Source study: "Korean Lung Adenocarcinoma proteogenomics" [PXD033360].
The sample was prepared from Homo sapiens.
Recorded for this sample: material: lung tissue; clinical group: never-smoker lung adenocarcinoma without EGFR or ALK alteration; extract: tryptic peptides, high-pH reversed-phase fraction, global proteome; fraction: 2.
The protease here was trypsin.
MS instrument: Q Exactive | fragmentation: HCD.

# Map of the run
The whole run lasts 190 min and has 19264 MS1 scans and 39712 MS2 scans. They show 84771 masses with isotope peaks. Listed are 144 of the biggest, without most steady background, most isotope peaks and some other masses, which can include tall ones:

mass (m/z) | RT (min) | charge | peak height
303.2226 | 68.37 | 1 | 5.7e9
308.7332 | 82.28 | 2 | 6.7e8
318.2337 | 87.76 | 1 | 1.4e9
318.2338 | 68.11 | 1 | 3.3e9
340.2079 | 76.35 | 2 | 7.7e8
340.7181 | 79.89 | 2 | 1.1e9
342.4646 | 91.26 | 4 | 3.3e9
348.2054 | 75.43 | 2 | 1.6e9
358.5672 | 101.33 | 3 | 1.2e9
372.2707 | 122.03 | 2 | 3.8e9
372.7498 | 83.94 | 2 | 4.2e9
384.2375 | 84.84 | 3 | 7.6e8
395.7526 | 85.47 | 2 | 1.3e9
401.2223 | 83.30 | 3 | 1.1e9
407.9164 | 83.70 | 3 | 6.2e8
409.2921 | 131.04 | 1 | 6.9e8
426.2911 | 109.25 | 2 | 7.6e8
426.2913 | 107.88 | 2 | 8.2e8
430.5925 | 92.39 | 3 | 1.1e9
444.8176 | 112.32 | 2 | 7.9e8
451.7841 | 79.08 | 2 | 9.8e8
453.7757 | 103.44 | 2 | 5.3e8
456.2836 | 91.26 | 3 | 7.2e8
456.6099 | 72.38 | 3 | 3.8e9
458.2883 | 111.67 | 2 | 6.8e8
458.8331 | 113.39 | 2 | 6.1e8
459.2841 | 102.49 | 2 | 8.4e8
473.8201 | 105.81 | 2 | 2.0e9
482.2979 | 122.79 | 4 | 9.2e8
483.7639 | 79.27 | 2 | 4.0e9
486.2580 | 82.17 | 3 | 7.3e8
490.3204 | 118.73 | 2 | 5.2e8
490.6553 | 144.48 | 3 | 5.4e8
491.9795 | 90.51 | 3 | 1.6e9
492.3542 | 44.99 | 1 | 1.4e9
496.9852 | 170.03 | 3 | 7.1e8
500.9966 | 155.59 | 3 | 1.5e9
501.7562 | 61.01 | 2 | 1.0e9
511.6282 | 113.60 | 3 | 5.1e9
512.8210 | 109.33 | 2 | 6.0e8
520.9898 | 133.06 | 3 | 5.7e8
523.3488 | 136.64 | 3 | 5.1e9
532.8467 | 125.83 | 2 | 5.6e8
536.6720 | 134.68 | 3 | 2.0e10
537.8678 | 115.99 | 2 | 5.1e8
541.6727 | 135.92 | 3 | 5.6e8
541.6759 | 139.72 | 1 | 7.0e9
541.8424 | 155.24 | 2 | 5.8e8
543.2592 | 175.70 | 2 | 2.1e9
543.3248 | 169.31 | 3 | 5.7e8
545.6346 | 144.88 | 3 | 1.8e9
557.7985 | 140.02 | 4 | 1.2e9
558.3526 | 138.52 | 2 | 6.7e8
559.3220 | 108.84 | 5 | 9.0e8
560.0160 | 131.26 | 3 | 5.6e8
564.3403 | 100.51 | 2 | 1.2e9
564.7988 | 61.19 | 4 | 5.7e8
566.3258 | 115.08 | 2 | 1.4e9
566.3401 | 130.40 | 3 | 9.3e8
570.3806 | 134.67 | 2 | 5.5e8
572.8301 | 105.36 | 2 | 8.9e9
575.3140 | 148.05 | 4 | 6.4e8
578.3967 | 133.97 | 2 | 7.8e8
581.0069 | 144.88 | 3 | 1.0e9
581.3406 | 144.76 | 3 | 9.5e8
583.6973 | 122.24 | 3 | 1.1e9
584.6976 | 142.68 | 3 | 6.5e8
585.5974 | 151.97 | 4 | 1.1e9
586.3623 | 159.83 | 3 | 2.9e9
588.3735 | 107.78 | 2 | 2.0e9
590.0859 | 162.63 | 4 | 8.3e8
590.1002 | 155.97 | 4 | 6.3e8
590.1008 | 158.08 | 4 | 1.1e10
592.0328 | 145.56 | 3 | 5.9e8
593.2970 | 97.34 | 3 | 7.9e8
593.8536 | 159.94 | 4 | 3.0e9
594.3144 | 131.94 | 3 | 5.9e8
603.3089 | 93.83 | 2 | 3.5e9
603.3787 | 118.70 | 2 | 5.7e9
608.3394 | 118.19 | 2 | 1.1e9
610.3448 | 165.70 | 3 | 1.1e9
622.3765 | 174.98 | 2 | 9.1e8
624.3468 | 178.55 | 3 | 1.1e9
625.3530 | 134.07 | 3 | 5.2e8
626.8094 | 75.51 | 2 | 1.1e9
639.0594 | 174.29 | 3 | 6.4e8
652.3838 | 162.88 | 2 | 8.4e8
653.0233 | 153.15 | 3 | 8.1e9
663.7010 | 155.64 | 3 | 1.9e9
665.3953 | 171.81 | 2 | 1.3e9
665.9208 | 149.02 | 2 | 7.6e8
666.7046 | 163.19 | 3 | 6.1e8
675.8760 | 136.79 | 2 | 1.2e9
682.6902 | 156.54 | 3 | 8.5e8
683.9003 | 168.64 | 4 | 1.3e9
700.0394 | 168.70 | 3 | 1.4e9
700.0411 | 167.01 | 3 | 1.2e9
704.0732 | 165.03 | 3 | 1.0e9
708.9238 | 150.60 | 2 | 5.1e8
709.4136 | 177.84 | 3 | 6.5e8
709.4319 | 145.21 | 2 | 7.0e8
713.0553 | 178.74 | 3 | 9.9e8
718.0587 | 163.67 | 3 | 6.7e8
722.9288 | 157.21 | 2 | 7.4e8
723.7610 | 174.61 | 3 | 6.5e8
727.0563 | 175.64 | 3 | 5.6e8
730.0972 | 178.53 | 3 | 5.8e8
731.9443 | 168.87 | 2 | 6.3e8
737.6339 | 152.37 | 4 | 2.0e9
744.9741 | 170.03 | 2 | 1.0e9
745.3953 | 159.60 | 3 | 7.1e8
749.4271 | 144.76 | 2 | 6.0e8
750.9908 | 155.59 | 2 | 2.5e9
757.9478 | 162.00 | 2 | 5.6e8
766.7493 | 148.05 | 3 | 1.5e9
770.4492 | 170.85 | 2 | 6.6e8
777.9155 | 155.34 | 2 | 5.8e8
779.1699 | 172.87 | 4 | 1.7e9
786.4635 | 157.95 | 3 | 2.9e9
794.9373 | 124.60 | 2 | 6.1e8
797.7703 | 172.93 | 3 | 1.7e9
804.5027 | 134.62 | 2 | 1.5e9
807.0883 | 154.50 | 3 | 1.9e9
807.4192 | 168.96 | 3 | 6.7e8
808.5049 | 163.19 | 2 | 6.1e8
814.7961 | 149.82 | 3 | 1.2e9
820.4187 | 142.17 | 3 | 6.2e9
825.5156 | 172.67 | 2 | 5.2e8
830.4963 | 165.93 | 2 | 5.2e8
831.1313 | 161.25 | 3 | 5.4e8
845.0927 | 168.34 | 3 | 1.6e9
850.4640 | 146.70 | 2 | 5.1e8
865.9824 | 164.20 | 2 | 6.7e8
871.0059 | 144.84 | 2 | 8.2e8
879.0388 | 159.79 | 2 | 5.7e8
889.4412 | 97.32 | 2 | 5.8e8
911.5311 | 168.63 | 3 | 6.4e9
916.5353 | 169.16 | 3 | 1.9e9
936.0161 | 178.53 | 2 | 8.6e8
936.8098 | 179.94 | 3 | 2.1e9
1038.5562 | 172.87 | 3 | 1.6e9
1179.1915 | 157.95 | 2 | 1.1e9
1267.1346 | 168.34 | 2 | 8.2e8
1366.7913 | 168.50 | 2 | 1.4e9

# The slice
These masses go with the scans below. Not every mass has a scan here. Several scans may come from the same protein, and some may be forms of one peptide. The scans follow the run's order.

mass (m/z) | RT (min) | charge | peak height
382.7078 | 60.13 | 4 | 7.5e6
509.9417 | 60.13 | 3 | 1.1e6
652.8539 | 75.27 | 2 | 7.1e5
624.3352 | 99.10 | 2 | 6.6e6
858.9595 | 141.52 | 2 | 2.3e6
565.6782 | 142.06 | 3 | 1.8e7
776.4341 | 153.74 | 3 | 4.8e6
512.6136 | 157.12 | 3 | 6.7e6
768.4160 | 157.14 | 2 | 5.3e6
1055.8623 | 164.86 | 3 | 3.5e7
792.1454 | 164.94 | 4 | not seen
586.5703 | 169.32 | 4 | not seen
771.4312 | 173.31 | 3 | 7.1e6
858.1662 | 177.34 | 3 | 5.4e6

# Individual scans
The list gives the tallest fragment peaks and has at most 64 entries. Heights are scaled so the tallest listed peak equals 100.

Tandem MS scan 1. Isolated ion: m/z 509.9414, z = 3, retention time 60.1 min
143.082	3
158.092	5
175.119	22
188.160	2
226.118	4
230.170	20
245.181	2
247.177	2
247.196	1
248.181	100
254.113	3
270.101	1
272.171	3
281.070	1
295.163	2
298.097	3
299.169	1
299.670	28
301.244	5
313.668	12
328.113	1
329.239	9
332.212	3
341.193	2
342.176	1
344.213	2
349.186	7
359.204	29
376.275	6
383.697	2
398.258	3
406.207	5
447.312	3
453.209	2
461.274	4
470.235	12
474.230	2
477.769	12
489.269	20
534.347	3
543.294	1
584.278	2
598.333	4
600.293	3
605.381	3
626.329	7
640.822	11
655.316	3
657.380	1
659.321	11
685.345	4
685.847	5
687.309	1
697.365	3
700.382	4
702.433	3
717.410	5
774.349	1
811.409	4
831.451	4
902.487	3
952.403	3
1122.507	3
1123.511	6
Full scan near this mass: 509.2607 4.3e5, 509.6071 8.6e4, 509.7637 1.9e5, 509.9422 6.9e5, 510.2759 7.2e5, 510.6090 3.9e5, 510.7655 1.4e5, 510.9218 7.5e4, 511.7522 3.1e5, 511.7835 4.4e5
Annotated peaks: 175.119: y1 +R; 329.239: b1 +[TMT6plex]-V; 489.269: b2 +C[Carbamidomethyl]; 626.329: b3 +H; 313.668: b3 2+; 697.365: b4 +A; 349.186: b4 2+; 811.409: b5 +N; 406.207: b5 2+; 640.822: b9 2+; 158.092: y1-NH3; 301.244: a1; 461.274: a2; 598.333: a3; 470.235: internal PSER; 230.170: whole tag
Candidates, best first:
  [TMT6plex]-VC[Carbamidomethyl]HANPSERAR with an M+2 precursor, probability 90%

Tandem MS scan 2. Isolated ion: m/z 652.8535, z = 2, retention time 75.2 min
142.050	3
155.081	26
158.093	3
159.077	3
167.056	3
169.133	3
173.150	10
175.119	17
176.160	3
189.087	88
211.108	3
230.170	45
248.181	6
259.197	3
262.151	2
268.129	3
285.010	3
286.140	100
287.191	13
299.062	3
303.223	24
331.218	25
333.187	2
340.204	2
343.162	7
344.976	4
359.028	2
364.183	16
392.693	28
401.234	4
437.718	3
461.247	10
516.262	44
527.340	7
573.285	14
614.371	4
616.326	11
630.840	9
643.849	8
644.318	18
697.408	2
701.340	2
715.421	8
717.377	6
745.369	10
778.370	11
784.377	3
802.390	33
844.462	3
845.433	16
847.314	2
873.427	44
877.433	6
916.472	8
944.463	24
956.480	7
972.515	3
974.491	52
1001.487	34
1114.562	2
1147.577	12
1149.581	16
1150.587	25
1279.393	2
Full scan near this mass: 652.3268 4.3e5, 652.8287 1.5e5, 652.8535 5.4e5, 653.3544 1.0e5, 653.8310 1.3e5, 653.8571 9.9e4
Annotated peaks: 175.119: y1 +R; 262.151: y2 +S; 333.187: y3 +A; 461.247: y4 +Q; 778.370: y7 +STE; 877.433: y8 +V; 974.491: y9 +P; 331.218: b1 +[TMT6plex]-T; 527.340: b3 +PV; 614.371: b4 +S; 715.421: b5 +T; 844.462: b6 +E; 972.515: b7 +Q; 158.093: y1-NH3; 956.480: y9-H2O; 697.408: b5-H2O; 303.223: a1; 643.849: precursor-H2O 2+; 230.170: whole tag
Candidates, best first:
  [TMT6plex]-TPVSTEQASR, probability 99%

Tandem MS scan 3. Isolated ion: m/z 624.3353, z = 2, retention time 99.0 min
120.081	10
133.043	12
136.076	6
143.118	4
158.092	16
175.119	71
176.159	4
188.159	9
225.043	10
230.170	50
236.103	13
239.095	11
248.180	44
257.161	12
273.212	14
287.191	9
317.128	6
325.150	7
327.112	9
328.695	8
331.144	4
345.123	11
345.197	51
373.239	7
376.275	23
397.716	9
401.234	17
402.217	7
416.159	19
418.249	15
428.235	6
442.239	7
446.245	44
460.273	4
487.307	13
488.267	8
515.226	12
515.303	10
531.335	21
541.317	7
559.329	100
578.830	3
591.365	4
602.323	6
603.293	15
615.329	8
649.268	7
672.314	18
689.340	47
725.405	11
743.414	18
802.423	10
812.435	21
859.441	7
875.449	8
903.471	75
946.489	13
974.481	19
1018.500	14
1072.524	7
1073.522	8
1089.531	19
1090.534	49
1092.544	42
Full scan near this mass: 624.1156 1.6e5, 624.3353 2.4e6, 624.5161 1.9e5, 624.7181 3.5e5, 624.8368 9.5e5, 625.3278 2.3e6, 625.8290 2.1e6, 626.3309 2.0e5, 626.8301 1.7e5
Annotated peaks: 175.119: y1 +R; 689.340: y6; 802.423: y7 +L; 903.471: y8 +T; 345.197: b1 +[TMT6plex]-D; 446.245: b2 +T; 559.329: b3 +L; 743.414: b5 +PS; 974.481: b7 +C[Carbamidomethyl]A; 158.092: y1-NH3; 257.161: y2-NH3; 672.314: y6-NH3; 428.235: b2-H2O; 541.317: b3-H2O; 725.405: b5-H2O; 418.249: a2; 531.335: a3; 946.489: a7; 615.329: precursor-H2O 2+; 327.112: internal PSC[Carbamidomethyl]-H2O; 331.144: internal C[Carbamidomethyl]AV; 345.123: internal PSC[Carbamidomethyl]; 416.159: internal PSC[Carbamidomethyl]A; 515.226: internal PSC[Carbamidomethyl]AV; 133.043: immonium C(cam); 230.170: whole tag
Candidates, best first:
  [TMT6plex]-DTLPSC[Carbamidomethyl]AVR, probability 99%

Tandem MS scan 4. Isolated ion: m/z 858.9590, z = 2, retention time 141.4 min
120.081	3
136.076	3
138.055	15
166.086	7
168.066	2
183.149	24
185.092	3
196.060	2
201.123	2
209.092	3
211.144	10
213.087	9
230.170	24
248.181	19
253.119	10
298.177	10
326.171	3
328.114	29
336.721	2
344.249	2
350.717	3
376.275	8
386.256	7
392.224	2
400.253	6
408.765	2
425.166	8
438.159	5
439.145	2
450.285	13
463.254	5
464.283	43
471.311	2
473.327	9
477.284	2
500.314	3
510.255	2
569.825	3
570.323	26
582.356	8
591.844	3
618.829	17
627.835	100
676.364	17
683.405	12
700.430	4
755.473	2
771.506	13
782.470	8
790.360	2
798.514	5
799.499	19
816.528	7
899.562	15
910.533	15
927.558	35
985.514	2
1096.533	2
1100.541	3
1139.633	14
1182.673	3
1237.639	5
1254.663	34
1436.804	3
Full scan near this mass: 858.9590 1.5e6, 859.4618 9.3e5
Annotated peaks: 166.086: y1 +F; 253.119: y2 +S; 463.254: y4 +PI; 790.360: y7 +PDD; 500.314: b2 +[TMT6plex]-RN; 700.430: b4 +VT; 799.499: b5 +V; 927.558: b6 +Q; 464.283: b6 2+; 1139.633: b8 +PD; 570.323: b8 2+; 1254.663: b9 +D; 627.835: b9 2+; 676.364: b10 2+ +P; 582.356: b3-NH3; 683.405: b4-NH3; 782.470: b5-NH3; 910.533: b6-NH3; 1237.639: b9-NH3; 618.829: b9-H2O 2+; 771.506: a5; 899.562: a6; 183.149: internal PI-CO; 185.092: internal PD-CO; 201.123: internal VT; 211.144: internal PI; 213.087: internal PD; 298.177: internal PIS; 326.171: internal DPI; 328.114: internal PDD; 425.166: internal PDDP; 120.081: immonium F; 230.170: whole tag
Candidates, best first:
  [TMT6plex]-RNVTVQPDDPISF, probability 99%

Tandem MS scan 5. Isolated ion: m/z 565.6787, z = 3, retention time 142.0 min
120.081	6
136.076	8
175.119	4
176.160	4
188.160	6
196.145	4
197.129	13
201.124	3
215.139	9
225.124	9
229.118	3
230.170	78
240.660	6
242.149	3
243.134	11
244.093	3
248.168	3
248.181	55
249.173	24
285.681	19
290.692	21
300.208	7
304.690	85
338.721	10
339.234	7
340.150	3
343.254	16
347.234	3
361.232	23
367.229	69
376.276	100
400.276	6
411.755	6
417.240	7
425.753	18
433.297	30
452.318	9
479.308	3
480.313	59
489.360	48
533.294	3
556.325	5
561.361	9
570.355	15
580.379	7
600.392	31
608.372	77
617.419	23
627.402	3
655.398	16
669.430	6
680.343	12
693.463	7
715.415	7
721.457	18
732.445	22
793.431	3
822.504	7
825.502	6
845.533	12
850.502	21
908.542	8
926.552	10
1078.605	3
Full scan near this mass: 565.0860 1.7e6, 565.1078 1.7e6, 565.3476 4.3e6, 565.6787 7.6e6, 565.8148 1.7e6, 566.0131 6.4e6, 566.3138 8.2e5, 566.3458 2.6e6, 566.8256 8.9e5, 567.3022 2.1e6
Annotated peaks: 376.276: y1 +K[TMT6plex]; 489.360: y2 +L; 617.419: y3 +Q; 732.445: y4 +D; 845.533: y5 +L; 367.229: b1 +[TMT6plex]-H; 480.313: b2 +L; 240.660: b2 2+; 608.372: b3 +Q; 304.690: b3 2+; 721.457: b4 +L; 361.232: b4 2+; 850.502: b5 +E; 425.753: b5 2+; 1078.605: b7 +LD; 600.392: y3-NH3; 715.415: y4-NH3; 417.240: b5-NH3 2+; 339.234: a1; 452.318: a2; 580.379: a3; 693.463: a4; 822.504: a5; 201.124: internal LD-CO; 215.139: internal LE-CO; 225.124: internal LE-H2O; 229.118: internal LD; 242.149: internal LQ; 243.134: internal LE; 244.093: internal DQ; 230.170: whole tag
Candidates, best first:
  [TMT6plex]-HLQLELDQLK[TMT6plex], probability 99%

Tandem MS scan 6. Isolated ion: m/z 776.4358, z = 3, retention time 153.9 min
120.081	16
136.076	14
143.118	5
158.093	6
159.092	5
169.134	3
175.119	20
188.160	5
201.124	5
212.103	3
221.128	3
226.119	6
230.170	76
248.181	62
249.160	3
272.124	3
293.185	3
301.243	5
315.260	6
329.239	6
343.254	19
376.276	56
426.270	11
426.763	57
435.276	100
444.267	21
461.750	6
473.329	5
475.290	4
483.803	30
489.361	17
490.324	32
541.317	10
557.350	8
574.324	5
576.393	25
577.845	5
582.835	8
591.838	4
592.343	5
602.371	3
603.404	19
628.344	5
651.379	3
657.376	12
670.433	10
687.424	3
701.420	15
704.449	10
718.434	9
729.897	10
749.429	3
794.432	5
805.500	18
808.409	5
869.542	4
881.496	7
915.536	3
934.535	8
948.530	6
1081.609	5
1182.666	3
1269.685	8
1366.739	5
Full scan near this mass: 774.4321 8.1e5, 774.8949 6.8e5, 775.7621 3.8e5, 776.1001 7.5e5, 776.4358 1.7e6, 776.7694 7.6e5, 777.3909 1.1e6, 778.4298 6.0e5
Annotated peaks: 376.276: y1 +K[TMT6plex]; 489.361: y2 +L; 576.393: y3 +S; 704.449: y4 +Q; 805.500: y5 +T; 934.535: y6 +E; 1081.609: y7 +F; 541.317: y7 2+; 1182.666: y8 +T; 591.838: y8 2+; 1269.685: y9 +S; 1366.739: y10 +P; 343.254: b1 +[TMT6plex]-L; 490.324: b2 +F; 701.420: b4 +PN; 687.424: y4-NH3; 582.835: y8-H2O 2+; 315.260: a1; 120.081: immonium F; 230.170: whole tag; 592.343: y8 2+ 13C
Candidates, best first:
  [TMT6plex]-LFPNM[Oxidation]LPSTFETQSLK[TMT6plex], probability 90%

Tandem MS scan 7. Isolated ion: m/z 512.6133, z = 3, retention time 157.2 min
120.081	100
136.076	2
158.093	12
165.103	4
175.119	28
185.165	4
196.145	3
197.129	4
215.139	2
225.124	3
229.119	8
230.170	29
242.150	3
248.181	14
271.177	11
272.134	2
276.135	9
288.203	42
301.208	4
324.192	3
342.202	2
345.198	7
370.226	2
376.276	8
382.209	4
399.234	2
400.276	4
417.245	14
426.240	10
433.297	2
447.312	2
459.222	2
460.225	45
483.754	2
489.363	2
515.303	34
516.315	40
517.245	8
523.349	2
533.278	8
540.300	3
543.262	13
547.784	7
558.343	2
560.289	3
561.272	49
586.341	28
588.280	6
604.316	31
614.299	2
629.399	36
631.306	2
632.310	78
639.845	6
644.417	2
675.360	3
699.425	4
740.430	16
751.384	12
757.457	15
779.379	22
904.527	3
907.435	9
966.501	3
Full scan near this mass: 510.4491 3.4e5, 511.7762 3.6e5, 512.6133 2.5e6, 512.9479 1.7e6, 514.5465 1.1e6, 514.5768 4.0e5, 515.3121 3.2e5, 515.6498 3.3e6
Annotated peaks: 175.119: y1 +R; 288.203: y2 +L; 417.245: y3 +E; 516.315: y4 +V; 629.399: y5 +I; 757.457: y6 +Q; 904.527: y7 +F; 345.198: b1 +[TMT6plex]-D; 460.225: b2 +D; 561.272: b3 +T; 632.310: b4 +A; 779.379: b5 +F; 907.435: b6 +Q; 158.093: y1-NH3; 271.177: y2-NH3; 399.234: y3-H2O; 740.430: y6-NH3; 370.226: y6-H2O 2+; 543.262: b3-H2O; 614.299: b4-H2O; 533.278: a3; 604.316: a4; 751.384: a5; 229.119: internal VE; 242.150: internal QI; 276.135: internal FQ; 324.192: internal IVE-H2O; 342.202: internal IVE; 120.081: immonium F; 230.170: whole tag
Candidates, best first:
  [TMT6plex]-DDTAFQIVELR, probability 99%

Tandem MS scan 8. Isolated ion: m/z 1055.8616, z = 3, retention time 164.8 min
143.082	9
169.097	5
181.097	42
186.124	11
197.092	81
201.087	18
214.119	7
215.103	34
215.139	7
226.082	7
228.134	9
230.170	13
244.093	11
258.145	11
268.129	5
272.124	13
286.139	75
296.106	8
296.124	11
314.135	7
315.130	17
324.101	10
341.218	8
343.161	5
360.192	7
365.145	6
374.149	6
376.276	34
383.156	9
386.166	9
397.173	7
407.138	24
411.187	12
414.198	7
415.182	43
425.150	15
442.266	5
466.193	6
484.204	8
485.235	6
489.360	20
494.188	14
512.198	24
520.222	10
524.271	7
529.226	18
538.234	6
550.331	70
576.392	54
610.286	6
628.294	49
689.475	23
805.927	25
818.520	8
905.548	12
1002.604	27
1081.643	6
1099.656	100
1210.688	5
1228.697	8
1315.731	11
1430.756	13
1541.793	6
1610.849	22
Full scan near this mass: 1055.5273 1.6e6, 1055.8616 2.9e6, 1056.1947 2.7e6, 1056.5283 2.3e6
Annotated peaks: 376.276: y1 +K[TMT6plex]; 489.360: y2 +L; 576.392: y3 +S; 689.475: y4 +I; 818.520: y5 +E; 905.548: y6 +S; 1002.604: y7 +P; 1099.656: y8 +P; 550.331: y8 2+; 1228.697: y9 +E; 1315.731: y10 +S; 1430.756: y11 +D; 215.103: b2 +[Acetyl]-TA; 286.139: b3 +A; 415.182: b4 +E; 529.226: b5 +N; 628.294: b6 +V; 1081.643: y8-H2O; 1210.688: y9-H2O; 1610.849: y13-CH4SO; 197.092: b2-H2O; 268.129: b3-H2O; 397.173: b4-H2O; 512.198: b5-NH3; 610.286: b6-H2O; 258.145: a3; 143.082: internal AA; 186.124: internal NV-CO; 201.087: internal AE; 214.119: internal NV; 215.139: internal TL; 226.082: internal EN-H2O; 228.134: internal IN; 244.093: internal EN; 272.124: internal AAE; 296.106: internal C[Carbamidomethyl]Y-CO; 296.124: internal SEP-H2O; 314.135: internal SEP; 315.130: internal AEN; 324.101: internal C[Carbamidomethyl]Y; 341.218: internal LIN; 343.161: internal ENV; 374.149: internal NVC[Carbamidomethyl]; 386.166: internal AAEN; 407.138: internal C[Carbamidomethyl]YT-H2O; 411.187: internal SEPP; 414.198: internal AENV; 425.150: internal C[Carbamidomethyl]YT; 442.266: internal TLIN; 524.271: internal PPSEI; 538.234: internal C[Carbamidomethyl]YTL; 230.170: whole tag
Candidates, best first:
  [Acetyl]-TAAENVC[Carbamidomethyl]YTLINVPM[Oxidation]DSEPPSEISLK[TMT6plex], probability 90%

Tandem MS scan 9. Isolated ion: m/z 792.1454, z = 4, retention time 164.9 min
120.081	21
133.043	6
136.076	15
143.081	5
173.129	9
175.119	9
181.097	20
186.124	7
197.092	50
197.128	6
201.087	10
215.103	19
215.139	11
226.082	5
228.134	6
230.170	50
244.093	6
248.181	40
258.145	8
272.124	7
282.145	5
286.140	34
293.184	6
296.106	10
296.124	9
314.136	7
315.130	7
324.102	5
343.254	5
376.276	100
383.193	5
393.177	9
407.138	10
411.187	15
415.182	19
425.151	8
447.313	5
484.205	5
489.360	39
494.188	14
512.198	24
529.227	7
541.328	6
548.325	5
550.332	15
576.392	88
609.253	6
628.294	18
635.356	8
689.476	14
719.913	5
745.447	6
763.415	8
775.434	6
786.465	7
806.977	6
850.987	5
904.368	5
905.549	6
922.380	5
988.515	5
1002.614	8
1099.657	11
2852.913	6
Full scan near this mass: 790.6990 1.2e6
Same neutral mass as scan 8, in a different charge state and at about the same time. Shared peaks include scan 8's b6, y1, y2, y3, y4, y6, y8 and y8 2+.
Annotated peaks: 376.276: y1 +K[TMT6plex]; 489.360: y2 +L; 576.392: y3 +S; 689.476: y4 +I; 905.549: y6 +SE; 1099.657: y8 +PP; 550.332: y8 2+; 215.103: b2 +[Acetyl]-TA; 286.140: b3 +A; 415.182: b4 +E; 529.227: b5 +N; 628.294: b6 +V; 541.328: y8-H2O 2+; 197.092: b2-H2O; 512.198: b5-NH3; 258.145: a3; 143.081: internal AA; 197.128: internal VP; 201.087: internal AE; 215.139: internal TL; 226.082: internal EN-H2O; 228.134: internal IN; 244.093: internal EN; 272.124: internal AAE; 282.145: internal PPS; 296.106: internal C[Carbamidomethyl]Y-CO; 296.124: internal SEP-H2O; 314.136: internal SEP; 315.130: internal AEN; 324.102: internal C[Carbamidomethyl]Y; 407.138: internal C[Carbamidomethyl]YT-H2O; 411.187: internal SEPP; 425.151: internal C[Carbamidomethyl]YT; 133.043: immonium C(cam); 136.076: immonium Y; 230.170: whole tag
Candidates, best first:
  [Acetyl]-TAAENVC[Carbamidomethyl]YTLINVPM[Oxidation]DSEPPSEISLK[TMT6plex], probability 90%

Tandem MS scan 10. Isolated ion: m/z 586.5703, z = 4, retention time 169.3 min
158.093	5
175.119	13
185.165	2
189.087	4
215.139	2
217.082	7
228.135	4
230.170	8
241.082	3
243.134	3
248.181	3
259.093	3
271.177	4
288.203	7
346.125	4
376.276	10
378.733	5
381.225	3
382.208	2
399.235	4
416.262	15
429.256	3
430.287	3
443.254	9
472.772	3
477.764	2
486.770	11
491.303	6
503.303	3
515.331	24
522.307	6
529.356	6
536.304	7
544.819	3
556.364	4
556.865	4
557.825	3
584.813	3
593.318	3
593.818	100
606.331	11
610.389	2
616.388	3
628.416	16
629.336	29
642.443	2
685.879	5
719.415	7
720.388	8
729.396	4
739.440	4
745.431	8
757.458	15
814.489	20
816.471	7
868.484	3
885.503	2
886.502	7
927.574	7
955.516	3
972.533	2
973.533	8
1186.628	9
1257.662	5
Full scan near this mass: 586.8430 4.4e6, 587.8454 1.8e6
Annotated peaks: 175.119: y1 +R; 288.203: y2 +L; 416.262: y3 +Q; 515.331: y4 +V; 628.416: y5 +L; 757.458: y6 +E; 886.502: y7 +E; 973.533: y8 +S; 378.733: b4 2+; 885.503: b5 +E; 443.254: b5 2+; 972.533: b6 +S; 486.770: b6 2+; 536.304: b7 2+ +V; 1186.628: b8 +D; 593.818: b8 2+; 1257.662: b9 +A; 629.336: b9 2+; 685.879: b10 2+ +L; 729.396: b11 2+ +S; 158.093: y1-NH3; 271.177: y2-NH3; 399.235: y3-NH3; 610.389: b3-NH3; 477.764: b6-H2O 2+; 584.813: b8-H2O 2+; 720.388: b11-H2O 2+; 189.087: internal ES-CO; 215.139: internal LE-CO; 217.082: internal ES; 228.135: internal VQ; 241.082: internal EE-H2O; 243.134: internal LE; 259.093: internal EE; 346.125: internal EES; 230.170: whole tag
Candidates, best first:
  [TMT6plex]-RQLEESVDALSEELVQLR, probability 90%

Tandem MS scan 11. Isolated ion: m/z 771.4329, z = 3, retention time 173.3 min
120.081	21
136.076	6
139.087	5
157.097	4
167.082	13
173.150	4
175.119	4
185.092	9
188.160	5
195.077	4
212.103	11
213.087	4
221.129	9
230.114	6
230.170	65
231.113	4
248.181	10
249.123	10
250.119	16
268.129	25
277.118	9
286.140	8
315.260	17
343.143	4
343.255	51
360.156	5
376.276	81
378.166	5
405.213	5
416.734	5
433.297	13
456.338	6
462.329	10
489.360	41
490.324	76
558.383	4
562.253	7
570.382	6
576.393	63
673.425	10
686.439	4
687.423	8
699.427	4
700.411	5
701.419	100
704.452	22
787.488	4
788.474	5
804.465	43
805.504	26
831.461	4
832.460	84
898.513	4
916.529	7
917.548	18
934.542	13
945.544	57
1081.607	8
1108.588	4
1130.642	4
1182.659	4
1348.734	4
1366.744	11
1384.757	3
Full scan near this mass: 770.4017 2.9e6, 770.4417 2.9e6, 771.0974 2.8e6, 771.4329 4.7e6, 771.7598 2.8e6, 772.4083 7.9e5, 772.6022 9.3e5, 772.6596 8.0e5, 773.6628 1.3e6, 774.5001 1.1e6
Annotated peaks: 376.276: y1 +K[TMT6plex]; 489.360: y2 +L; 576.393: y3 +S; 704.452: y4 +Q; 805.504: y5 +T; 934.542: y6 +E; 1081.607: y7 +F; 1182.659: y8 +T; 1366.744: y10 +PS; 343.255: b1 +[TMT6plex]-L; 490.324: b2 +F; 701.419: b4 +PN; 832.460: b5 +M; 945.544: b6 +L; 558.383: y3-H2O; 686.439: y4-H2O; 687.423: y4-NH3; 787.488: y5-H2O; 788.474: y5-NH3; 916.529: y6-H2O; 1348.734: y10-H2O; 315.260: a1; 462.329: a2; 673.425: a4; 804.465: a5; 917.548: a6; 157.097: internal PS-CO; 167.082: internal PS-H2O; 185.092: internal PS; 212.103: internal PN; 221.129: internal TF-CO; 230.114: internal TQ; 231.113: internal TF-H2O; 249.123: internal TF; 268.129: internal PST-H2O; 277.118: internal FE; 286.140: internal PST; 343.143: internal PNM; 360.156: internal TFE-H2O; 378.166: internal TFE; 562.253: internal PSTFE; 120.081: immonium F; 230.170: whole tag
Candidates, best first:
  [TMT6plex]-LFPNMLPSTFETQSLK[TMT6plex] with an M+1 precursor, probability 99%

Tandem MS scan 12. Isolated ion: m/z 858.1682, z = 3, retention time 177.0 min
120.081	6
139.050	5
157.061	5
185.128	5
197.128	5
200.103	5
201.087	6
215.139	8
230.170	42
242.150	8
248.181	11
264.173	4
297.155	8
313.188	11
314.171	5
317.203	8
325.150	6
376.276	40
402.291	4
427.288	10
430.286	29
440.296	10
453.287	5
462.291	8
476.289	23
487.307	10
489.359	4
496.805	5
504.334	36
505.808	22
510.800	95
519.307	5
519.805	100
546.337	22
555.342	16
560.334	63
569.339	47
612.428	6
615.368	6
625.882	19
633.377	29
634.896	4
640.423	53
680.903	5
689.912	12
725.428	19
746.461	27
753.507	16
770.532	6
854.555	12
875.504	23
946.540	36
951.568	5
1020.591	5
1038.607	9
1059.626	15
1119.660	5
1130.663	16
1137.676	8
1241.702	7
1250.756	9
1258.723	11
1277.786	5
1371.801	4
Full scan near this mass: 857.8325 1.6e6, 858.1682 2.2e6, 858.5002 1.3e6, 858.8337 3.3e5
Annotated peaks: 376.276: y1 +K[TMT6plex]; 504.334: y2 +Q; 633.377: y3 +E; 746.461: y4 +L; 875.504: y5 +E; 946.540: y6 +A; 1059.626: y7 +L; 1130.663: y8 +A; 1258.723: y9 +Q; 1371.801: y10 +I; 317.203: b1 +[TMT6plex]-S; 430.286: b2 +L; 640.423: b4 +PL; 753.507: b5 +L; 487.307: y2-NH3; 615.368: y3-H2O; 1241.702: y9-NH3; 951.568: b7-CH4SO; 1038.607: b8-CH4SO; 1137.676: b9-CH4SO; 1250.756: b10-CH4SO; 402.291: a2; 612.428: a4; 313.188: internal IQA; 314.171: internal LAE; 230.170: whole tag
Candidates, best first:
  [TMT6plex]-SLPLLM[Oxidation]DSVIQALAELEQK[TMT6plex], probability 90%

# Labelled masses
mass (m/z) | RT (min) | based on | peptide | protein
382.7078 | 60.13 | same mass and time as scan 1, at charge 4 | [TMT6plex]-VC[Carbamidomethyl]HANPSERAR with an M+2 precursor | COPB1
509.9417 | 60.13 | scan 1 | [TMT6plex]-VC[Carbamidomethyl]HANPSERAR with an M+2 precursor | COPB1
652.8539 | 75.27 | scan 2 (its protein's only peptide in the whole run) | [TMT6plex]-TPVSTEQASR | IL1R1 (rests on one peptide)
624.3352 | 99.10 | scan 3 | [TMT6plex]-DTLPSC[Carbamidomethyl]AVR | PGLYRP2
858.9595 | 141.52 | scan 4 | [TMT6plex]-RNVTVQPDDPISF | COPB1
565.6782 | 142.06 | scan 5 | [TMT6plex]-HLQLELDQLK[TMT6plex] | SUN1
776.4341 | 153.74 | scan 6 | [TMT6plex]-LFPNM[Oxidation]LPSTFETQSLK[TMT6plex] | LETM1
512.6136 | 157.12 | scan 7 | [TMT6plex]-DDTAFQIVELR | SUN1
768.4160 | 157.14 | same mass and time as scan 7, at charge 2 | [TMT6plex]-DDTAFQIVELR | SUN1
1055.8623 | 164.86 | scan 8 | [Acetyl]-TAAENVC[Carbamidomethyl]YTLINVPM[Oxidation]DSEPPSEISLK[TMT6plex] | COPB1
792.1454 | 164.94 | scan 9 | [Acetyl]-TAAENVC[Carbamidomethyl]YTLINVPM[Oxidation]DSEPPSEISLK[TMT6plex] | COPB1
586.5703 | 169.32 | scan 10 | [TMT6plex]-RQLEESVDALSEELVQLR | KIF5B
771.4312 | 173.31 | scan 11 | [TMT6plex]-LFPNMLPSTFETQSLK[TMT6plex] with an M+1 precursor | LETM1
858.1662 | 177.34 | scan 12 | [TMT6plex]-SLPLLM[Oxidation]DSVIQALAELEQK[TMT6plex] | PGLYRP2

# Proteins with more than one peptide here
- Scans 1, 4, 8 and 9: 3 peptides of Coatomer subunit beta (COPB1, P53618). These scans cover residues 2-27, 234-244 and 661-673 of its 953 residues.
- Scans 3 and 12: 2 peptides of N-acetylmuramoyl-L-alanine amidase (PGLYRP2, Q96PD5). These scans cover residues 22-40 and 501-509 of its 576 residues.
- Scans 5 and 7: 2 peptides of SUN domain-containing protein 1 (SUN1, O94901). These scans cover residues 477-486 and 751-761 of its 785 residues.